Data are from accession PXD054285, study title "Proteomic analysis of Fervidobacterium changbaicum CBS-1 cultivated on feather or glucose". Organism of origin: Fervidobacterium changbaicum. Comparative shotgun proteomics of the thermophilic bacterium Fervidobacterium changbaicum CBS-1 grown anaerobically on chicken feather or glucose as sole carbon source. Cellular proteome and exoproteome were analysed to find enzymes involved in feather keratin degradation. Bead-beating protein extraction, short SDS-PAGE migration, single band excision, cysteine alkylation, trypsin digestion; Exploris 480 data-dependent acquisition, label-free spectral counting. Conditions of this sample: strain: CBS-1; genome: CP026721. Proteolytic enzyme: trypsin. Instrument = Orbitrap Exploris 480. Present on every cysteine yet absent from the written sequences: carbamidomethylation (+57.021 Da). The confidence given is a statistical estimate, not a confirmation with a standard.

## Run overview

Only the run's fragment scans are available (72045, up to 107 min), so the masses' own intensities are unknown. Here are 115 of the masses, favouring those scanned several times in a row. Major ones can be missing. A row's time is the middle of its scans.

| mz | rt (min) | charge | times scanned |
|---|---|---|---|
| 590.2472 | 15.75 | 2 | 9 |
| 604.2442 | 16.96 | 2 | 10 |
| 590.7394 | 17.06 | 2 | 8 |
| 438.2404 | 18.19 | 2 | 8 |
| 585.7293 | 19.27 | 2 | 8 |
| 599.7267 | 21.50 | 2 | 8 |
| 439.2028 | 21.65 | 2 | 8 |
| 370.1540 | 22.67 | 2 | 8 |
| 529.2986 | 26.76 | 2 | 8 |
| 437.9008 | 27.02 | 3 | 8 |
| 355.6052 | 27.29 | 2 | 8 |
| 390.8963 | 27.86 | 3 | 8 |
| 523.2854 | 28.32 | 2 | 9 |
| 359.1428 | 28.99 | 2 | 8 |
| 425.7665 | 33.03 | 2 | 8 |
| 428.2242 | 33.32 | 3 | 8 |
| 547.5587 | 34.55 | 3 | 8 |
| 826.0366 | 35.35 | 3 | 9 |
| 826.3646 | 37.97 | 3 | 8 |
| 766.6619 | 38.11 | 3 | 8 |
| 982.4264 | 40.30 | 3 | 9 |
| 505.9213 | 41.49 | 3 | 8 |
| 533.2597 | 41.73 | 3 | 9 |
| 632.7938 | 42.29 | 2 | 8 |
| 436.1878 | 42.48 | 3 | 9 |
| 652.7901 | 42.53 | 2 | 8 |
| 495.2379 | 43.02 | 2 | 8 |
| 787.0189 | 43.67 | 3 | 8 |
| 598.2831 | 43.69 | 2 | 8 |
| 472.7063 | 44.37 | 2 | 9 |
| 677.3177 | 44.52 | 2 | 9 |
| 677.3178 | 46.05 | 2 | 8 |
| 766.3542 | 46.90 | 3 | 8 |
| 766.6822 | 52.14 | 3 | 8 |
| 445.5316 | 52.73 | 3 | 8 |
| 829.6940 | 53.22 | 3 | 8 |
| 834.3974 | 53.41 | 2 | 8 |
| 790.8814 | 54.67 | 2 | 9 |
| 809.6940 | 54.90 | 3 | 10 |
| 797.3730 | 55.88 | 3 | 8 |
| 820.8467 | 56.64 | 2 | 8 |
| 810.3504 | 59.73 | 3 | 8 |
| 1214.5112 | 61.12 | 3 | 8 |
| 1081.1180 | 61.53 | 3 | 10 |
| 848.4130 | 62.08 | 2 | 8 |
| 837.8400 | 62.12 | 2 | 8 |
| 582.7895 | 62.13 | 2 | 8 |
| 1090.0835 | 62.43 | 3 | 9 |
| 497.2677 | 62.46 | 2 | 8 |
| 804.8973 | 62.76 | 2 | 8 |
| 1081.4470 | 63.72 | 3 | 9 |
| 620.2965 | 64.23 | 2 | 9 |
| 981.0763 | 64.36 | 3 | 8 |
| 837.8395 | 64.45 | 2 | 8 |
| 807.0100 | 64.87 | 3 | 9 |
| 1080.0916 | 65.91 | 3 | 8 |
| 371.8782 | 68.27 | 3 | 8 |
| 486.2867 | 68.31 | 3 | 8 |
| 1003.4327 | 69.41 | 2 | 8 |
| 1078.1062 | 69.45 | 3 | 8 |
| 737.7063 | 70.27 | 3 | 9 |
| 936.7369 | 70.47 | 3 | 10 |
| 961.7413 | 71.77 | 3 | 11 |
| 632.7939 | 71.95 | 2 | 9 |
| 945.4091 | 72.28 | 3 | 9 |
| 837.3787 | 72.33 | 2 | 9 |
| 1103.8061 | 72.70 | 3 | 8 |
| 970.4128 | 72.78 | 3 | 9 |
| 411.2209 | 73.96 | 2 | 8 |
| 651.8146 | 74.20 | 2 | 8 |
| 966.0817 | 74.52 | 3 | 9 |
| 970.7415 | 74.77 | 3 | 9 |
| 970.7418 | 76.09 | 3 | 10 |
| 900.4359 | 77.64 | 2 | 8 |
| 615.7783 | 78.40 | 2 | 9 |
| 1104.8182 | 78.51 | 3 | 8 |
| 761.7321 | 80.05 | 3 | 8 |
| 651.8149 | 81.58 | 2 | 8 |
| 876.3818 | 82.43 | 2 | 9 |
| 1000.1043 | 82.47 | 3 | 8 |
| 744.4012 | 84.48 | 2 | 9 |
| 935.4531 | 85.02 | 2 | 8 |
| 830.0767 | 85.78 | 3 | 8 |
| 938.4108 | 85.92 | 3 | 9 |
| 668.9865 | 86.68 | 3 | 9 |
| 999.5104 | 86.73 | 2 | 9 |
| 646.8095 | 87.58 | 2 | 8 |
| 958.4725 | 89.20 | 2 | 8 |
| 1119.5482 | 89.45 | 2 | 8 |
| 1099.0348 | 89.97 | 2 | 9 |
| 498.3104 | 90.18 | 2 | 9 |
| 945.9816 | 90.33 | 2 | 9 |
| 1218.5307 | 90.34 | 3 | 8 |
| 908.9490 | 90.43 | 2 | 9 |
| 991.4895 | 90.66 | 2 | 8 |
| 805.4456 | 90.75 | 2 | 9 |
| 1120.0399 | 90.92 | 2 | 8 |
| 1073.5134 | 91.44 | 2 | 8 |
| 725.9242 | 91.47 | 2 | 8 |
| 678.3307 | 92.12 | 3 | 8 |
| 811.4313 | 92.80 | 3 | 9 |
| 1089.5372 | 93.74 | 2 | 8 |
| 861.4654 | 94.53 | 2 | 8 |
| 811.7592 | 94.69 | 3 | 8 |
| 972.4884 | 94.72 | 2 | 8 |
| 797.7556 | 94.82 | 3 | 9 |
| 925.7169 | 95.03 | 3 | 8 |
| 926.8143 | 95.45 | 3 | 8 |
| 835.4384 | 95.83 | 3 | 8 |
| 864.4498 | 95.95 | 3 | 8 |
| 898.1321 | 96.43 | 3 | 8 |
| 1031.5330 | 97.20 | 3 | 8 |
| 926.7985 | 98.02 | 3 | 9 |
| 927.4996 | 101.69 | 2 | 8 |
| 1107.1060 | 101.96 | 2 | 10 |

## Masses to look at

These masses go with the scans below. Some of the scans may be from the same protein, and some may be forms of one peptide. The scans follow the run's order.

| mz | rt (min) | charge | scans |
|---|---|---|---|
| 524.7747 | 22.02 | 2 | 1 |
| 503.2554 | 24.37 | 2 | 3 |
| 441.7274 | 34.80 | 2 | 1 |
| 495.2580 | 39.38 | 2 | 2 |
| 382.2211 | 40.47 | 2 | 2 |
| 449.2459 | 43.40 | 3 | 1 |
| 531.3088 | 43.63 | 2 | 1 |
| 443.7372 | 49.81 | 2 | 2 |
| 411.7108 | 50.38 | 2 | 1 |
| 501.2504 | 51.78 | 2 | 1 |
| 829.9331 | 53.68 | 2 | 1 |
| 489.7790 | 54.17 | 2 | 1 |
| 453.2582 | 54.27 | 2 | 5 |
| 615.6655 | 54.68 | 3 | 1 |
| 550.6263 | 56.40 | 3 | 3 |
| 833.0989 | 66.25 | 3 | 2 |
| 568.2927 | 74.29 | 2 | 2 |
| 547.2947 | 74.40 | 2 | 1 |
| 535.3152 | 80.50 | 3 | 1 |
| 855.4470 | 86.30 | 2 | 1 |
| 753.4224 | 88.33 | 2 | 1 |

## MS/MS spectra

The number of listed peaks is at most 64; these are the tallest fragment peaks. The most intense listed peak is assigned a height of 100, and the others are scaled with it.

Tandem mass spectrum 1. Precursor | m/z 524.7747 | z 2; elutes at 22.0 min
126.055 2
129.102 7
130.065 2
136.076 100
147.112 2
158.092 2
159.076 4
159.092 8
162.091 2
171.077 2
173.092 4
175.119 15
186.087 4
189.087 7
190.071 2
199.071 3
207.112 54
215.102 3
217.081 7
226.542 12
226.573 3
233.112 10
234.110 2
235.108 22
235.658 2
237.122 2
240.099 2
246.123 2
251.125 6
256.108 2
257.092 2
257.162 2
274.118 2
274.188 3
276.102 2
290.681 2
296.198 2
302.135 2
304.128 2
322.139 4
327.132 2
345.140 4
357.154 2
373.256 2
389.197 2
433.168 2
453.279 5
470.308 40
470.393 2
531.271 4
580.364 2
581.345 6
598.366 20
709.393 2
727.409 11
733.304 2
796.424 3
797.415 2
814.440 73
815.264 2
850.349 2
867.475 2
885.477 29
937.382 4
Call: YASEQPVVR, probability 0.99
From: L-glutamate gamma-semialdehyde dehydrogenase (pruA, A0ABX5QSU3)
Fragment matches: {"imm(Y)": 136.08, "y1-17": 158.09, "int(AS)": 159.08, "y1": 175.12, "int(SE-28)": 189.09, "int(SE-18)": 199.07, "a2": 207.11, "int(SE)": 217.08, "b2": 235.11, "y4^2": 235.66, "y2-17": 257.16, "y2": 274.19, "int(PVV)": 296.20, "b3-18": 304.13, "b3": 322.14, "int(SEQ-18)": 327.13, "int(SEQ)": 345.14, "y3": 373.26, "b4-18": 433.17, "y4-17": 453.28, "y4": 470.31, "y5-17": 581.35, "y5": 598.37, "y6-18": 709.39, "y6": 727.41, "y7-18": 796.42, "y7-17": 797.42, "y7": 814.44, "y8-18": 867.48, "y8": 885.48}

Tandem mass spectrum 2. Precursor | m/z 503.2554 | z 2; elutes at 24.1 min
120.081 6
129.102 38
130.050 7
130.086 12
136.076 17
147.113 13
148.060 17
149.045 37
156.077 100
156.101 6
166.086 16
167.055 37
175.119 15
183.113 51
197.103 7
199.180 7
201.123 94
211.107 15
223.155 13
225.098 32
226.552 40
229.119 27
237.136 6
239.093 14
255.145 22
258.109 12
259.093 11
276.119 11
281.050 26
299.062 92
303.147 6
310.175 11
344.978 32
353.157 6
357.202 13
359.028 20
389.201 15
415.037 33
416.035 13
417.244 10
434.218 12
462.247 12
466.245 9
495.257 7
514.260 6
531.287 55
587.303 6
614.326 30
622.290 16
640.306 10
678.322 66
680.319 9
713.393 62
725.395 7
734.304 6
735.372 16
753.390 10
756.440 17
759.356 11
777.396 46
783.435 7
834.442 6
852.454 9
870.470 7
Call: EVVM[Oxidation]NRLE, probability 0.99
From: Fructose-1,6-bisphosphate aldolase, class II (fba, A0ABX5QPG2)
Fragment matches: {"y1-18": 130.05, "y1": 148.06, "a2": 201.12, "b2-18": 211.11, "b2": 229.12, "b3-18": 310.18, "y6-64^2": 357.20, "y6^2": 389.20, "y3": 417.24, "y4-17": 514.26, "y4": 531.29, "y5-64": 614.33, "y5": 678.32, "y6-64": 713.39, "y6": 777.40}

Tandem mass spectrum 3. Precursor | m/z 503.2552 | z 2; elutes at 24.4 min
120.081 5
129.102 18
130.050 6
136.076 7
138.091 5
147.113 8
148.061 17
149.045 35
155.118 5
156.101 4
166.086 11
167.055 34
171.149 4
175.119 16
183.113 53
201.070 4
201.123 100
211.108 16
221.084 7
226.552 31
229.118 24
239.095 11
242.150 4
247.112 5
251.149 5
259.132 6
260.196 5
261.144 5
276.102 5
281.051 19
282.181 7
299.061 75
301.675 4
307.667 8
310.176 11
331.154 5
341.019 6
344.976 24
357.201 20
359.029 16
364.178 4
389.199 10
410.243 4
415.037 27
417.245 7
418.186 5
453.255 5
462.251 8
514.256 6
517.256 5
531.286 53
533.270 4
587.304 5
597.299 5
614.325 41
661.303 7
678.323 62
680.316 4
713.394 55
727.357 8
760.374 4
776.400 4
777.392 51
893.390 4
Same precursor as scan 2 and at about the same time. Recurring here: that scan's b2, y1, y3, y4, y5, y6 and y6^2.
Call: EVVM[Oxidation]NRLE, probability 0.99
From: Fructose-1,6-bisphosphate aldolase, class II (fba, A0ABX5QPG2)
Fragment matches: {"y1-18": 130.05, "y1": 148.06, "a2": 201.12, "b2-18": 211.11, "b2": 229.12, "y2": 261.14, "b3-18": 310.18, "y5-17^2": 331.15, "y6-64^2": 357.20, "b6-18^2": 364.18, "y6^2": 389.20, "y3": 417.25, "int(M[Oxidation]NR)": 418.19, "y4-17": 514.26, "int(VM[Oxidation]NR)": 517.26, "y4": 531.29, "y5-64": 614.33, "y5": 678.32, "y6-64": 713.39, "b6-18": 727.36, "y6": 777.39}

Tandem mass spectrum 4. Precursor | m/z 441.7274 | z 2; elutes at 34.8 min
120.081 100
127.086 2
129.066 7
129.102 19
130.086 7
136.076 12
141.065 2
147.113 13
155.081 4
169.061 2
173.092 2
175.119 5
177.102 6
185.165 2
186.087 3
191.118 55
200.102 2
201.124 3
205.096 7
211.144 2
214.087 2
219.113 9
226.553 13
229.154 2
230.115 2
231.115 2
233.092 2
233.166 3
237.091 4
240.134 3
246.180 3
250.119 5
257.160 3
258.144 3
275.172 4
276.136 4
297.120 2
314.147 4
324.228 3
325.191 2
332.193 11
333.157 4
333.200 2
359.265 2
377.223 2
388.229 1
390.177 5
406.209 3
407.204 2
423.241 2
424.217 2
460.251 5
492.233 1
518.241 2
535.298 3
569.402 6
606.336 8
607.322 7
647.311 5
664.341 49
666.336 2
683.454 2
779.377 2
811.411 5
Call: AFGFQGQK, probability 0.99
From: L-glutamate gamma-semialdehyde dehydrogenase (pruA, A0ABX5QSU3)
Fragment matches: {"imm(F)": 120.08, "y1-18": 129.10, "y1-17": 130.09, "y1": 147.11, "int(FG-28)": 177.10, "int(QG)": 186.09, "a2": 191.12, "int(FG)": 205.10, "b2": 219.11, "y2-18": 257.16, "y2-17": 258.14, "y2": 275.17, "b3": 276.14, "int(QGQ)": 314.15, "y3": 332.19, "int(GFQ)": 333.16, "int(GFQG)": 390.18, "y7^2": 406.21, "y4": 460.25, "y5": 607.32, "y6-17": 647.31, "y6": 664.34, "y7": 811.41}

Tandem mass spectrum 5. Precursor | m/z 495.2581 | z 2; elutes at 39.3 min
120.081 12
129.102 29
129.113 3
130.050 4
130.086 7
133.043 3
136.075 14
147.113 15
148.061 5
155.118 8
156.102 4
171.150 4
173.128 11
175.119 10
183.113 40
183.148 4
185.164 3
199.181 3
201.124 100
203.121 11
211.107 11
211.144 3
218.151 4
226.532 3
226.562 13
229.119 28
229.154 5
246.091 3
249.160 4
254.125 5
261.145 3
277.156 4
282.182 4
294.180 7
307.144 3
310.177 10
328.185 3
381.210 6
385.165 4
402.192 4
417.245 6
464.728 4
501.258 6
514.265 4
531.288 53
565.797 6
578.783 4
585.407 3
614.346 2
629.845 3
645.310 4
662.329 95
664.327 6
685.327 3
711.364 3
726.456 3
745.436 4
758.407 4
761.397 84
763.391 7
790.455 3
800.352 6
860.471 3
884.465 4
Against scan 3, this peptide measures about 15.99 Da lighter. Shared peaks include scan 3's b2, y1, y2, y3 and y4. Moved by the same mass: scan 3's y5 to 662.33, y6 to 761.40.
Call: EVVMNRLE, probability 0.99
From: Fructose-1,6-bisphosphate aldolase, class II (fba, A0ABX5QPG2)
Fragment matches: {"imm(R)": 129.11, "y1-18": 130.05, "y1": 148.06, "a2": 201.12, "b2-18": 211.11, "b2": 229.12, "int(MN)": 246.09, "y2": 261.15, "b3-18": 310.18, "b3": 328.19, "int(MNR)": 402.19, "y3": 417.25, "int(VMNR)": 501.26, "y4-17": 514.27, "y4": 531.29, "y5-17": 645.31, "y5": 662.33, "b6-18": 711.36, "y6": 761.40, "y7": 860.47}

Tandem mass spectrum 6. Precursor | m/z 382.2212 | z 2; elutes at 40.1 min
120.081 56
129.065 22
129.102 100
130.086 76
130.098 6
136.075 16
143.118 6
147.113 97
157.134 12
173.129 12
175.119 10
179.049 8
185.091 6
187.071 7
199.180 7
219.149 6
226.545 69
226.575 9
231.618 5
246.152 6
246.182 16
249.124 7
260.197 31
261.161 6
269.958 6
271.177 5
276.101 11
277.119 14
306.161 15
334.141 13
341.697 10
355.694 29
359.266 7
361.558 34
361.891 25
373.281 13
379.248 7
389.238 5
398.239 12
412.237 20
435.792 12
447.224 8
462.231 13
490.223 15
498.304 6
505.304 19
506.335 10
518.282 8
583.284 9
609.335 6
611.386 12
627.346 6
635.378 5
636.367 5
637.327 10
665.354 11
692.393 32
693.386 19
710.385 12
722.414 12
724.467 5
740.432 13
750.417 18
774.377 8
Call: AGEFLVK, probability 0.99
From: L-glutamate gamma-semialdehyde dehydrogenase (pruA, A0ABX5QSU3)
Fragment matches: {"imm(F)": 120.08, "b2": 129.07, "y1-18": 129.10, "y1-17": 130.09, "y1": 147.11, "y2": 246.18, "int(GEF)": 334.14, "y3": 359.27, "int(GEFL)": 447.22, "y4": 506.34, "y5": 635.38, "y6": 692.39}

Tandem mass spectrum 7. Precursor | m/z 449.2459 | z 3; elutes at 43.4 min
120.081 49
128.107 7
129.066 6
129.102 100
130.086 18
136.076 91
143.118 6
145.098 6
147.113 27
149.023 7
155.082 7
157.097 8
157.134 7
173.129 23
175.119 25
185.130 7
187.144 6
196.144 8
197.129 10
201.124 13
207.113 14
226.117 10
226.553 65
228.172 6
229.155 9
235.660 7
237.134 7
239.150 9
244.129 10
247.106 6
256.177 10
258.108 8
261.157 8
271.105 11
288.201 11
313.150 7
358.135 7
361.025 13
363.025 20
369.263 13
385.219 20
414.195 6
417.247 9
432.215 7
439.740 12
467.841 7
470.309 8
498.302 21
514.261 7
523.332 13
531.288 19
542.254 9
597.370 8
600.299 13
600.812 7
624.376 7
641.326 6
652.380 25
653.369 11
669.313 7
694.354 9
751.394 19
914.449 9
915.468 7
Call: VRIPGEYNELR, probability 0.99
From: L-glutamate gamma-semialdehyde dehydrogenase (pruA, A0ABX5QSU3)
Fragment matches: {"b2-17^2": 120.08, "imm(Y)": 136.08, "y1": 175.12, "b2-17": 239.15, "b2": 256.18, "y2": 288.20, "b3": 369.26, "y3": 417.25, "y4-17": 514.26, "b5": 523.33, "y4": 531.29, "b6": 652.38, "y5": 694.35}

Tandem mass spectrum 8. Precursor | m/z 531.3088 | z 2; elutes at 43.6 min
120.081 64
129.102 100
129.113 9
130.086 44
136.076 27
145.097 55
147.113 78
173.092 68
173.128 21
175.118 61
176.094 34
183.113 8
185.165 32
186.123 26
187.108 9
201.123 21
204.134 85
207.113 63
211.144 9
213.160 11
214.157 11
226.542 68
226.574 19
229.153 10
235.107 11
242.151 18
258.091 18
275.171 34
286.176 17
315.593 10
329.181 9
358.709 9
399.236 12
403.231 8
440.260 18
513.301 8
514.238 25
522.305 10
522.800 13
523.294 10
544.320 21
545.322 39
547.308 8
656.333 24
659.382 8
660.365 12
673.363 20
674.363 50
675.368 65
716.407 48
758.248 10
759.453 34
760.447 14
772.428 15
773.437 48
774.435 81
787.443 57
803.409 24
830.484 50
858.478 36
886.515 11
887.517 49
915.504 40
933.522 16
Call: RLEFLGAAGK, probability 0.99
From: Fructose-1,6-bisphosphate aldolase, class II (fba, A0ABX5QPG2)
Fragment matches: {"imm(F)": 120.08, "y1-18": 129.10, "a1": 129.11, "y1-17": 130.09, "y1": 147.11, "y2-18": 186.12, "y2-17": 187.11, "y2": 204.13, "int(LGA)": 242.15, "y3": 275.17, "y4-17": 329.18, "b6^2": 358.71, "b3": 399.24, "y5": 403.23, "precursor-18^2": 522.31, "precursor-17^2": 522.80, "b5": 659.38, "b6": 716.41, "a7": 759.45, "b7": 787.44, "a8": 830.48, "b8": 858.48, "b9": 915.50}

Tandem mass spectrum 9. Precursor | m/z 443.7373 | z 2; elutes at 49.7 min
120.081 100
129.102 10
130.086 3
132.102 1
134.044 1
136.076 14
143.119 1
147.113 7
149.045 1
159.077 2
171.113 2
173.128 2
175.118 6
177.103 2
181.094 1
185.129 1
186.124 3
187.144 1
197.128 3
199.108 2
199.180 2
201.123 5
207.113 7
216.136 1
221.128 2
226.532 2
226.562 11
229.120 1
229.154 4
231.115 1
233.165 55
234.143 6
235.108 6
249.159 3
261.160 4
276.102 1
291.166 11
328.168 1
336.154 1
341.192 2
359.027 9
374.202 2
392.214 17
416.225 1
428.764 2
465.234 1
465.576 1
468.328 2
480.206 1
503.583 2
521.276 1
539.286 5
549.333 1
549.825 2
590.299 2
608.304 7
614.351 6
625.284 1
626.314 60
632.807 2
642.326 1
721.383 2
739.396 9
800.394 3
Call: FISFTGSK, probability 0.99
From: L-glutamate gamma-semialdehyde dehydrogenase (pruA, A0ABX5QSU3)
Fragment matches: {"imm(F)": 120.08, "y1-18": 129.10, "y1-17": 130.09, "y1": 147.11, "int(TG)": 159.08, "int(IS-28)": 173.13, "int(IS)": 201.12, "int(SF-28)": 207.11, "y2-18": 216.14, "a2": 233.17, "y2": 234.14, "int(SF)": 235.11, "b2": 261.16, "y3": 291.17, "int(SFT)": 336.15, "y4-18": 374.20, "y4": 392.21, "y5-18": 521.28, "y5": 539.29, "y6-18": 608.30, "y6": 626.31, "y7-18": 721.38, "y7": 739.40}

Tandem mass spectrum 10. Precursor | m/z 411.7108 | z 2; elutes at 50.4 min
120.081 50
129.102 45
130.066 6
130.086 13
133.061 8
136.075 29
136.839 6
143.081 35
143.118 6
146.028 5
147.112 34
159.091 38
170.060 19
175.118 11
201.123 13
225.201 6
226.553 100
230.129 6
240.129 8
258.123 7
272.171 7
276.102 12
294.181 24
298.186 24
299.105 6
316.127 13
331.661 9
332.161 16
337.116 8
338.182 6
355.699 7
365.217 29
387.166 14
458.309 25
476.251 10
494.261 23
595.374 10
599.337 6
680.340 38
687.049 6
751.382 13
Call: AAWEAFK, probability 0.99
From: L-glutamate gamma-semialdehyde dehydrogenase (pruA, A0ABX5QSU3)
Fragment matches: {"imm(F)": 120.08, "y1-18": 129.10, "y1-17": 130.09, "b2": 143.08, "y1": 147.11, "imm(W)": 159.09, "int(AW-28)": 230.13, "int(AW)": 258.12, "y2": 294.18, "int(WE)": 316.13, "y5-17^2": 332.16, "y3": 365.22, "int(AWE)": 387.17, "y4-18": 476.25, "y4": 494.26, "y5": 680.34, "y6": 751.38}

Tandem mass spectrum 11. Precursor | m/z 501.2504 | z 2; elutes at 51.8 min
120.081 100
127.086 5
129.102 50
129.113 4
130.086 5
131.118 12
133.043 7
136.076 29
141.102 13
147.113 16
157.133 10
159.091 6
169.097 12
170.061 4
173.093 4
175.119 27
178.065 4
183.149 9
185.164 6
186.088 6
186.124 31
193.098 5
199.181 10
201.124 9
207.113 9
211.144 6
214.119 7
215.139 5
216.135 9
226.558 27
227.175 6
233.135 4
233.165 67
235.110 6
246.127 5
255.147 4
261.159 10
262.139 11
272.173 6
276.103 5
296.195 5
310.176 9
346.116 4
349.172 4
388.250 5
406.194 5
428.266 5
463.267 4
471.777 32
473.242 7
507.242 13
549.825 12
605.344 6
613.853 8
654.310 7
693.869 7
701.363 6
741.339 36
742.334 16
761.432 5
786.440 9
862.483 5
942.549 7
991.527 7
Relative to scan 9, this peptide measures about 115.03 Da heavier. Shared peaks include that scan's b2. Moved by the same mass: scan 9's y1 to 262.14 (y2 here), y2 to 349.17 (y3 here), y3 to 406.19 (y4 here), y4 to 507.24 (y5 here), y5 to 654.31 (y6 here).
Call: FISFTGSKD, probability 0.95
From: L-glutamate gamma-semialdehyde dehydrogenase (pruA, A0ABX5QSU3)
Fragment matches: {"imm(F)": 120.08, "a2": 233.17, "b2": 261.16, "y2": 262.14, "y3": 349.17, "y4": 406.19, "y5": 507.24, "y6": 654.31, "y7": 741.34}

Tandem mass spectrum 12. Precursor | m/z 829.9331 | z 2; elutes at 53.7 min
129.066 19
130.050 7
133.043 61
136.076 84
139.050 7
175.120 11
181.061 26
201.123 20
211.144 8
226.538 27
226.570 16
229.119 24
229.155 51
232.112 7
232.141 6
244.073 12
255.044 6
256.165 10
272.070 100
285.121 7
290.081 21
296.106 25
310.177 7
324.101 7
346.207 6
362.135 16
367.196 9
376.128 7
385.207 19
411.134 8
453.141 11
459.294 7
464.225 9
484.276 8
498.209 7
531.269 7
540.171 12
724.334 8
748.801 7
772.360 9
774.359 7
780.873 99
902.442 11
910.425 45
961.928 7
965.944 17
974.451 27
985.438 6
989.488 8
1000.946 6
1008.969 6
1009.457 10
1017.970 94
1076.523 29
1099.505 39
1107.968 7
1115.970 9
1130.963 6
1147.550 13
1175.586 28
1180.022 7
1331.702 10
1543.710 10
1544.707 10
Call: EVVGVVSSANEELAQK, probability 0.99
From: L-glutamate gamma-semialdehyde dehydrogenase (pruA, A0ABX5QSU3)
Fragment matches: {"a2": 201.12, "b2": 229.12, "b3-18": 310.18, "y3": 346.21, "b4-18": 367.20, "b4": 385.21, "y4": 459.29, "b5": 484.28, "y8": 902.44, "y9": 989.49, "y10": 1076.52, "y11": 1175.59, "y13": 1331.70}

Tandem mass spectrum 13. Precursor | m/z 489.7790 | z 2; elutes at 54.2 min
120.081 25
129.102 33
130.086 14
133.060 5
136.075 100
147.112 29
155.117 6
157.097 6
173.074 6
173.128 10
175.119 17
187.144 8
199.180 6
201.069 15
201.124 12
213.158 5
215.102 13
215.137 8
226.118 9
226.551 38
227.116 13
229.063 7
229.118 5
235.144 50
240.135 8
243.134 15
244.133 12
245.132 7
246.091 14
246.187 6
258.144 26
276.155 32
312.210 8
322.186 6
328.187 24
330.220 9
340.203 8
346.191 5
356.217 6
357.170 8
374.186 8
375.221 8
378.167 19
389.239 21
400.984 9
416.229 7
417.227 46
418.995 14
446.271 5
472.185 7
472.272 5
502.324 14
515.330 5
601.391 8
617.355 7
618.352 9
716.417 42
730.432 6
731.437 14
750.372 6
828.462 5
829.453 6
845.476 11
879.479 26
Call: VYDVLIEK, probability 0.99
From: L-glutamate gamma-semialdehyde dehydrogenase (pruA, A0ABX5QSU3)
Fragment matches: {"y1-18": 129.10, "y1-17": 130.09, "imm(Y)": 136.08, "y1": 147.11, "int(VL)": 213.16, "int(DV)": 215.10, "int(IE-28)": 215.14, "a2": 235.14, "int(IE)": 243.13, "y2-18": 258.14, "y2": 276.16, "int(DVL)": 328.19, "int(LIE)": 356.22, "b3": 378.17, "y3": 389.24, "y4": 502.32, "y5": 601.39, "y6": 716.42, "y7": 879.48}

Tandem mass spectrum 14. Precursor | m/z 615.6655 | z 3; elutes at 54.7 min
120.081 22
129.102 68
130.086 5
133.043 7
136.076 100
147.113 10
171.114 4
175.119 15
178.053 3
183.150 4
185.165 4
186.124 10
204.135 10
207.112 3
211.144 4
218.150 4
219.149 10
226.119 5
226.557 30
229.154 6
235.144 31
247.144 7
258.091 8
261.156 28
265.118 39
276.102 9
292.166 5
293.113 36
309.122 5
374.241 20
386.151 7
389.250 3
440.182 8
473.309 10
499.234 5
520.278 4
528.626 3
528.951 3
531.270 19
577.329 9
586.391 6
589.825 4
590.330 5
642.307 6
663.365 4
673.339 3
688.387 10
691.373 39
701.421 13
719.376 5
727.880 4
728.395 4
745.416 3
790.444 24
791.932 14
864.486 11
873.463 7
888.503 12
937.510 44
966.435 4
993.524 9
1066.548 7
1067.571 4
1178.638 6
Call: VYKEFGKEYDIVIGGK, probability 0.99
From: L-glutamate gamma-semialdehyde dehydrogenase (pruA, A0ABX5QSU3)
Fragment matches: {"imm(F)": 120.08, "y1-18": 129.10, "y1-17": 130.09, "imm(Y)": 136.08, "y1": 147.11, "y2-18": 186.12, "y2": 204.14, "a2": 235.14, "y3": 261.16, "y4": 374.24, "y5": 473.31, "b4": 520.28, "y6": 586.39, "y11^2": 589.83, "y11^2 M+1": 590.33, "y12^2": 663.37, "y7": 701.42, "y13-17^2": 719.38, "y13^2": 727.88, "y14^2": 791.93, "y8": 864.49, "y15^2": 873.46, "y9": 993.52, "y11": 1178.64}

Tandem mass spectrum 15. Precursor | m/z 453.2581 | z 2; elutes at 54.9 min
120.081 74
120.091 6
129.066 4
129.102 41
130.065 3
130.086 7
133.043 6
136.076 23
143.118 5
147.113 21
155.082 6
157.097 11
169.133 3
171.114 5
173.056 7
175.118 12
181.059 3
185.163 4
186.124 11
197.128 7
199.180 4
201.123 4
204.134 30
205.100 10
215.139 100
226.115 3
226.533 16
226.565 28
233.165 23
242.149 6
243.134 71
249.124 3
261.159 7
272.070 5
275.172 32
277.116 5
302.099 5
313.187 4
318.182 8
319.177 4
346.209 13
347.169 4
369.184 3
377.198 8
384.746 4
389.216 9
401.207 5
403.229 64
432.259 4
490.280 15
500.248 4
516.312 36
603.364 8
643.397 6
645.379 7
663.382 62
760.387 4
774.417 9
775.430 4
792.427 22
Against scan 8, this peptide measures about 156.10 Da lighter. Shared peaks include scan 8's y1, y2, y3 and y5. Shifted by that mass: that scan's b3 to 243.13 (b2 here).
Call: LEFLGAAGK, probability 0.99
From: Fructose-1,6-bisphosphate aldolase, class II (fba, A0ABX5QPG2)
Fragment matches: {"imm(F)": 120.08, "int(GA)": 129.07, "y1-18": 129.10, "y1-17": 130.09, "int(LG-28)": 143.12, "y1": 147.11, "int(LG)": 171.11, "y2-18": 186.12, "y2": 204.13, "a2": 215.14, "int(FL-28)": 233.17, "int(LGA)": 242.15, "b2": 243.13, "int(FL)": 261.16, "y3": 275.17, "int(LGAA)": 313.19, "int(FLG)": 318.18, "y4": 346.21, "int(FLGA)": 389.22, "y5": 403.23, "y6": 516.31, "y7": 663.38, "y8-18": 774.42, "y8": 792.43}

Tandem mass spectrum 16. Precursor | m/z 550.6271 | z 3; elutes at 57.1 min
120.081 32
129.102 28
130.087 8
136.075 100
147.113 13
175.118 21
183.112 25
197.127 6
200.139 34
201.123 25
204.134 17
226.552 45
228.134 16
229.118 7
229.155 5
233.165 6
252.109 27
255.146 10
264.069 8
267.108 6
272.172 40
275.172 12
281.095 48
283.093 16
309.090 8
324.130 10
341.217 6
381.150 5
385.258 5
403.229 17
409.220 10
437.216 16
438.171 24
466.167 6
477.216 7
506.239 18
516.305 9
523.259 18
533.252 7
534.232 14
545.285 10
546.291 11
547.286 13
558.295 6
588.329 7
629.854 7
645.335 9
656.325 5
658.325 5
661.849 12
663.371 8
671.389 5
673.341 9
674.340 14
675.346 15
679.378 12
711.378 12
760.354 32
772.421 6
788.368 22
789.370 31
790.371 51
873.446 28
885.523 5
Compared with scan 8, the neutral mass is about 588.26 Da heavier. The peaks in common include that scan's y1, y2, y3 and y5.
Call: EVVM[Oxidation]NRLEFLGAAGK, probability 0.99
From: Fructose-1,6-bisphosphate aldolase, class II (fba, A0ABX5QPG2)
Fragment matches: {"imm(F)": 120.08, "y1-18": 129.10, "y1-17": 130.09, "y1": 147.11, "a2": 201.12, "y2": 204.13, "b2": 229.12, "y3": 275.17, "y5": 403.23, "y11^2": 588.33, "y12^2": 661.85, "y13-64^2": 679.38, "y13^2": 711.38}

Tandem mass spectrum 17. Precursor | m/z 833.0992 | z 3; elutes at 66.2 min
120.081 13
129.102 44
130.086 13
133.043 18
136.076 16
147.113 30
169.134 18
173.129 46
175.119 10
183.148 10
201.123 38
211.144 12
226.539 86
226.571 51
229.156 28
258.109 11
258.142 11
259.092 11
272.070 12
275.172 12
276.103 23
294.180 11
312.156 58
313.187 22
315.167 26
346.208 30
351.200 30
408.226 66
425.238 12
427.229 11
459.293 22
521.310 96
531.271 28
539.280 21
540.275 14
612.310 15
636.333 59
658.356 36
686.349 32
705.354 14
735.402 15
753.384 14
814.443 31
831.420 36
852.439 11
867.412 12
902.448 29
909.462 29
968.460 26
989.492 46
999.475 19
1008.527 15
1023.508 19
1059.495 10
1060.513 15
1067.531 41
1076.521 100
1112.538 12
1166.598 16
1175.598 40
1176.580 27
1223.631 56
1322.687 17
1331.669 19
Against scan 12, this peptide measures about 838.42 Da heavier. The peaks in common include scan 12's y3, y4, y8, y9, y10 and y11. Shifted by that mass: scan 12's b2 to 1067.53 (b10 here), b4 to 1223.63 (b12 here), b5 to 1322.69 (b13 here).
Call: SINPSKPDEVVGVVSSANEELAQK, probability 0.99
From: L-glutamate gamma-semialdehyde dehydrogenase (pruA, A0ABX5QSU3)
Fragment matches: {"y1-18": 129.10, "y1-17": 130.09, "y1": 147.11, "a2": 173.13, "b2": 201.12, "y2-17": 258.14, "y2": 275.17, "int(PSK)": 313.19, "b3": 315.17, "y3": 346.21, "int(NPSK)": 427.23, "y4": 459.29, "b12^2": 612.31, "y7": 831.42, "y8": 902.45, "b9": 968.46, "y9": 989.49, "y10-17": 1059.50, "b10": 1067.53, "y10": 1076.52, "b11": 1166.60, "y11": 1175.60, "b12": 1223.63, "b13": 1322.69, "y13": 1331.67}

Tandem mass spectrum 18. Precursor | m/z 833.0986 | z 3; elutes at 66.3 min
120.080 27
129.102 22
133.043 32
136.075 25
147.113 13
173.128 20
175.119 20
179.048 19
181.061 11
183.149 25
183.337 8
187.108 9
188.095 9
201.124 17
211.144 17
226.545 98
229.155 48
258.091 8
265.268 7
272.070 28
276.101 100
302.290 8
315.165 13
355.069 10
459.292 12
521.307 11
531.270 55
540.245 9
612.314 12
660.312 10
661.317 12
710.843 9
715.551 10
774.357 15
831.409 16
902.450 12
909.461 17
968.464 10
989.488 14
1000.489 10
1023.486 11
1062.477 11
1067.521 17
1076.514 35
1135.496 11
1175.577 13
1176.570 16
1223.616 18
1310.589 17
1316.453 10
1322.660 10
Same precursor as scan 17 and at about the same time. Shared peaks include that scan's b12^2, y1, y4, y7, y8, y9, y10 and y11.
Call: SINPSKPDEVVGVVSSANEELAQK, probability 0.99
From: L-glutamate gamma-semialdehyde dehydrogenase (pruA, A0ABX5QSU3)
Fragment matches: {"y1-18": 129.10, "y1": 147.11, "a2": 173.13, "b2": 201.12, "b3": 315.17, "y4": 459.29, "b12^2": 612.31, "y7": 831.41, "y8": 902.45, "b9": 968.46, "y9": 989.49, "b10": 1067.52, "y10": 1076.51, "y11": 1175.58, "b12": 1223.62}

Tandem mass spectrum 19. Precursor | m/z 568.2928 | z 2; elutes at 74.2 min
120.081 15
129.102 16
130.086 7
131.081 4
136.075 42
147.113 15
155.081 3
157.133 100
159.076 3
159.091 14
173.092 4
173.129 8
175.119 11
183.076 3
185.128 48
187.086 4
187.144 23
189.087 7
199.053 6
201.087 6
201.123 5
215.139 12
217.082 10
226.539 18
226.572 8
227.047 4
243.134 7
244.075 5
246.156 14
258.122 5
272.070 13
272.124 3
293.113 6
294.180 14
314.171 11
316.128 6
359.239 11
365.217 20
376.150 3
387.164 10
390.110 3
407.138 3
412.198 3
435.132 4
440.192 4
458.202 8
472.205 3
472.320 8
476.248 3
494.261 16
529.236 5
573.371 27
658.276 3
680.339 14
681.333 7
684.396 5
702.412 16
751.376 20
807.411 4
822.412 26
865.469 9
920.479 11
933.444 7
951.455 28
Against scan 10, this peptide measures about 313.16 Da heavier. The peaks in common include that scan's y1, y2, y3, y4, y5 and y6.
Call: ALEAAWEAFK, probability 0.99
From: L-glutamate gamma-semialdehyde dehydrogenase (pruA, A0ABX5QSU3)
Fragment matches: {"imm(F)": 120.08, "y1-18": 129.10, "y1-17": 130.09, "y1": 147.11, "a2": 157.13, "imm(W)": 159.09, "int(EA-28)": 173.09, "int(EA-18)": 183.08, "b2": 185.13, "int(EA)": 201.09, "int(LE-28)": 215.14, "int(LE)": 243.13, "int(AW)": 258.12, "int(EAA)": 272.12, "y2": 294.18, "b3": 314.17, "int(WE)": 316.13, "y3": 365.22, "int(AWE)": 387.16, "int(EAAW)": 458.20, "y4-18": 476.25, "y4": 494.26, "y5": 680.34, "y6": 751.38, "y7": 822.41, "y8-18": 933.44, "y8": 951.46}

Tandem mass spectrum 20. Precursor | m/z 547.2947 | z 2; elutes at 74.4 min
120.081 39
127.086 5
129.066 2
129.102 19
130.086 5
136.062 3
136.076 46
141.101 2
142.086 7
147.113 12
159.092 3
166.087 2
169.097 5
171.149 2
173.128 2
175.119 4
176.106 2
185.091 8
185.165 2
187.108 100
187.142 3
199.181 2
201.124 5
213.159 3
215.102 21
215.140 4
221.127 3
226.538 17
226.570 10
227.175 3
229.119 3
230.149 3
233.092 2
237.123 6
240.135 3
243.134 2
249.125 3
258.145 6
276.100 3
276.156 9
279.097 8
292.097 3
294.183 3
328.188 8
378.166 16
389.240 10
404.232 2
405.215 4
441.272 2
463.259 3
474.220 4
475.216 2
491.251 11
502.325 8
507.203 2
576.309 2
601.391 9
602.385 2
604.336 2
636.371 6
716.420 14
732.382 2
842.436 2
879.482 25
Relative to scan 13, this peptide measures about 115.03 Da heavier. Recurring here: that scan's y1, y2, y3, y4, y5, y6 and y7.
Call: DVYDVLIEK, probability 0.95
From: L-glutamate gamma-semialdehyde dehydrogenase (pruA, A0ABX5QSU3)
Fragment matches: {"y1-18": 129.10, "y1-17": 130.09, "imm(Y)": 136.08, "y1": 147.11, "int(VL-28)": 185.17, "a2": 187.11, "int(LI-28)": 199.18, "int(VL)": 213.16, "b2": 215.10, "int(IE-28)": 215.14, "int(LI)": 227.18, "int(IE)": 243.13, "y2-18": 258.15, "y2": 276.16, "int(YD)": 279.10, "int(DVL)": 328.19, "b3": 378.17, "y3": 389.24, "int(DVLI)": 441.27, "int(YDVL)": 491.25, "y4": 502.33, "y5": 601.39, "y6": 716.42, "y7": 879.48}

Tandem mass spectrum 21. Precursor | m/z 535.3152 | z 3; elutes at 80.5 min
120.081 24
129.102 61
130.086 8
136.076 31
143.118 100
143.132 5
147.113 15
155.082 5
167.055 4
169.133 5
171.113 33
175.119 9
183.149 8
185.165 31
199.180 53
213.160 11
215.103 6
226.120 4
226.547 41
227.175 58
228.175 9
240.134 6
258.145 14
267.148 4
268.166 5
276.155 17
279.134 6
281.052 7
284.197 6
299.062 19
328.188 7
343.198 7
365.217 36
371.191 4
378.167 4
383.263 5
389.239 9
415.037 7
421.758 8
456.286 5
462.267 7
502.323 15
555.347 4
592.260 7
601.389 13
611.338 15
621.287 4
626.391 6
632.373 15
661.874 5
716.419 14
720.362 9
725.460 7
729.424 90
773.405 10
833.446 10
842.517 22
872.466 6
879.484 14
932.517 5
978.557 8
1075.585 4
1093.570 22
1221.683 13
Against scan 20, this peptide measures about 510.35 Da heavier. The peaks in common include that scan's y1, y2, y3, y4, y5, y6 and y7. Moved by the same mass: scan 20's b2 to 725.46 (b7 here).
Call: AVIVKDVYDVLIEK, probability 0.99
From: L-glutamate gamma-semialdehyde dehydrogenase (pruA, A0ABX5QSU3)
Fragment matches: {"y1-18": 129.10, "y1-17": 130.09, "imm(Y)": 136.08, "a2": 143.12, "y1": 147.11, "b2": 171.11, "int(VI-28)": 185.17, "int(LI-28)": 199.18, "int(VI)": 213.16, "int(DV)": 215.10, "int(LI)": 227.18, "y2-18": 258.15, "y2": 276.16, "b3": 284.20, "int(DVL)": 328.19, "int(VKD)": 343.20, "int(DVY)": 378.17, "b4": 383.26, "y3": 389.24, "y4": 502.32, "y5": 601.39, "y10^2": 611.34, "b6": 626.39, "y6": 716.42, "b7": 725.46, "b13^2": 729.42, "y7": 879.48, "y8": 978.56, "y9-18": 1075.59, "y9": 1093.57, "y10": 1221.68}

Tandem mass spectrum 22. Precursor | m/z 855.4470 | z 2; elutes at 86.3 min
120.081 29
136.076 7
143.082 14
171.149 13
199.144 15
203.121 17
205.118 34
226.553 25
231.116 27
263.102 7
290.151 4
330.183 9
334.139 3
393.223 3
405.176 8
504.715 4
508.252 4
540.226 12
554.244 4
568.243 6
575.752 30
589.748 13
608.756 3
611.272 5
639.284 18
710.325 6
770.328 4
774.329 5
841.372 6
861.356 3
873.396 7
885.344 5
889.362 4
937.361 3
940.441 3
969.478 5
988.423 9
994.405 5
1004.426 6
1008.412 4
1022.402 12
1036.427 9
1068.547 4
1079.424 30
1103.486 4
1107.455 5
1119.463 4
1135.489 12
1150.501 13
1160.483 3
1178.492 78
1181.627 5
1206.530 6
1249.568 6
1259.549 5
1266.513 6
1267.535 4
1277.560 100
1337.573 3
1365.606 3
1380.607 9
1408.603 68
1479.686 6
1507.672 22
Call: SAAEGIIVSAFGFQGQK, probability 0.60
From: L-glutamate gamma-semialdehyde dehydrogenase (pruA, A0ABX5QSU3), if the peptide is right
Fragment matches: {"imm(F)": 120.08, "y9": 969.48, "y10": 1068.55, "y11": 1181.63}

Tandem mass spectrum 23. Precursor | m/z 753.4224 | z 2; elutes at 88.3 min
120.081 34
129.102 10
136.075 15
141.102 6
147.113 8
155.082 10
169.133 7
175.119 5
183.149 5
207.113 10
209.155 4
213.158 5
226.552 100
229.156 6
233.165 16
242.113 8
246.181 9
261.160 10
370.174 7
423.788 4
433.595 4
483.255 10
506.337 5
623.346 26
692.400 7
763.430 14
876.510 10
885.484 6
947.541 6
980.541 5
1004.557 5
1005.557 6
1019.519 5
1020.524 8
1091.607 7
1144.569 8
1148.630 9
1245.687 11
Against scan 6, the neutral mass is about 742.40 Da heavier. Recurring here: that scan's y1, y2, y4 and y6.
Call: FLPGSGALAGEFLVK, probability 0.99
From: L-glutamate gamma-semialdehyde dehydrogenase (pruA, A0ABX5QSU3)
Fragment matches: {"imm(F)": 120.08, "y1-18": 129.10, "y1": 147.11, "int(PG)": 155.08, "int(LV)": 213.16, "y2-17": 229.16, "a2": 233.17, "int(PGS)": 242.11, "y2": 246.18, "b2": 261.16, "int(PGSGA)": 370.17, "int(PGSGAL)": 483.26, "y4": 506.34, "y13^2": 623.35, "y6": 692.40, "y7": 763.43, "y8": 876.51, "y9": 947.54, "y11": 1091.61, "y12": 1148.63, "y13": 1245.69}

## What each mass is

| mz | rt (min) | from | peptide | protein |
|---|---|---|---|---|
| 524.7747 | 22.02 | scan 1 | YASEQPVVR | pruA |
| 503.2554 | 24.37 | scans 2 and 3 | EVVM[Oxidation]NRLE | fba |
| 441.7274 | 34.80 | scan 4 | AFGFQGQK | pruA |
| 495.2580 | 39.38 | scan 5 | EVVMNRLE | fba |
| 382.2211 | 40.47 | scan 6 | AGEFLVK | pruA |
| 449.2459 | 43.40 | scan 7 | VRIPGEYNELR | pruA |
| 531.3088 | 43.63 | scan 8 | RLEFLGAAGK | fba |
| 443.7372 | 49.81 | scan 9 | FISFTGSK | pruA |
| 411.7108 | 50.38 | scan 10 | AAWEAFK | pruA |
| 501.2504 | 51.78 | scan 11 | FISFTGSKD | pruA |
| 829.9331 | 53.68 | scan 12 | EVVGVVSSANEELAQK | pruA |
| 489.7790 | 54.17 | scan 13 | VYDVLIEK | pruA |
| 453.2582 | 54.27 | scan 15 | LEFLGAAGK | fba |
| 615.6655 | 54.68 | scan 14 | VYKEFGKEYDIVIGGK | pruA |
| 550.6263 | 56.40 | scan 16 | EVVM[Oxidation]NRLEFLGAAGK | fba |
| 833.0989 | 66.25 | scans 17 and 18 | SINPSKPDEVVGVVSSANEELAQK | pruA |
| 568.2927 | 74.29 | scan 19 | ALEAAWEAFK | pruA |
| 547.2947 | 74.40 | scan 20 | DVYDVLIEK | pruA |
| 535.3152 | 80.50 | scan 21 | AVIVKDVYDVLIEK | pruA |
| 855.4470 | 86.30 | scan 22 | SAAEGIIVSAFGFQGQK (uncertain) | pruA, if the peptide is right |
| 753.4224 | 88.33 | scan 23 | FLPGSGALAGEFLVK | pruA |

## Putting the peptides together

- Scans 1, 4, 6, 7, 9, 10, 11, 12, 13, 14, 17, 18, 19, 20, 21 and 23: 15 peptides of L-glutamate gamma-semialdehyde dehydrogenase (pruA, A0ABX5QSU3). These scans cover residues 37-52, 62-95, 159-176, 241-255, 261-269, 320-327 and 334-347 of its 524 residues. Scan 22 may belong here too.
- Scans 2, 3, 5, 8, 15 and 16: 4 peptides of Fructose-1,6-bisphosphate aldolase, class II (fba, A0ABX5QPG2). These scans cover residues 296-310 of its 311 residues.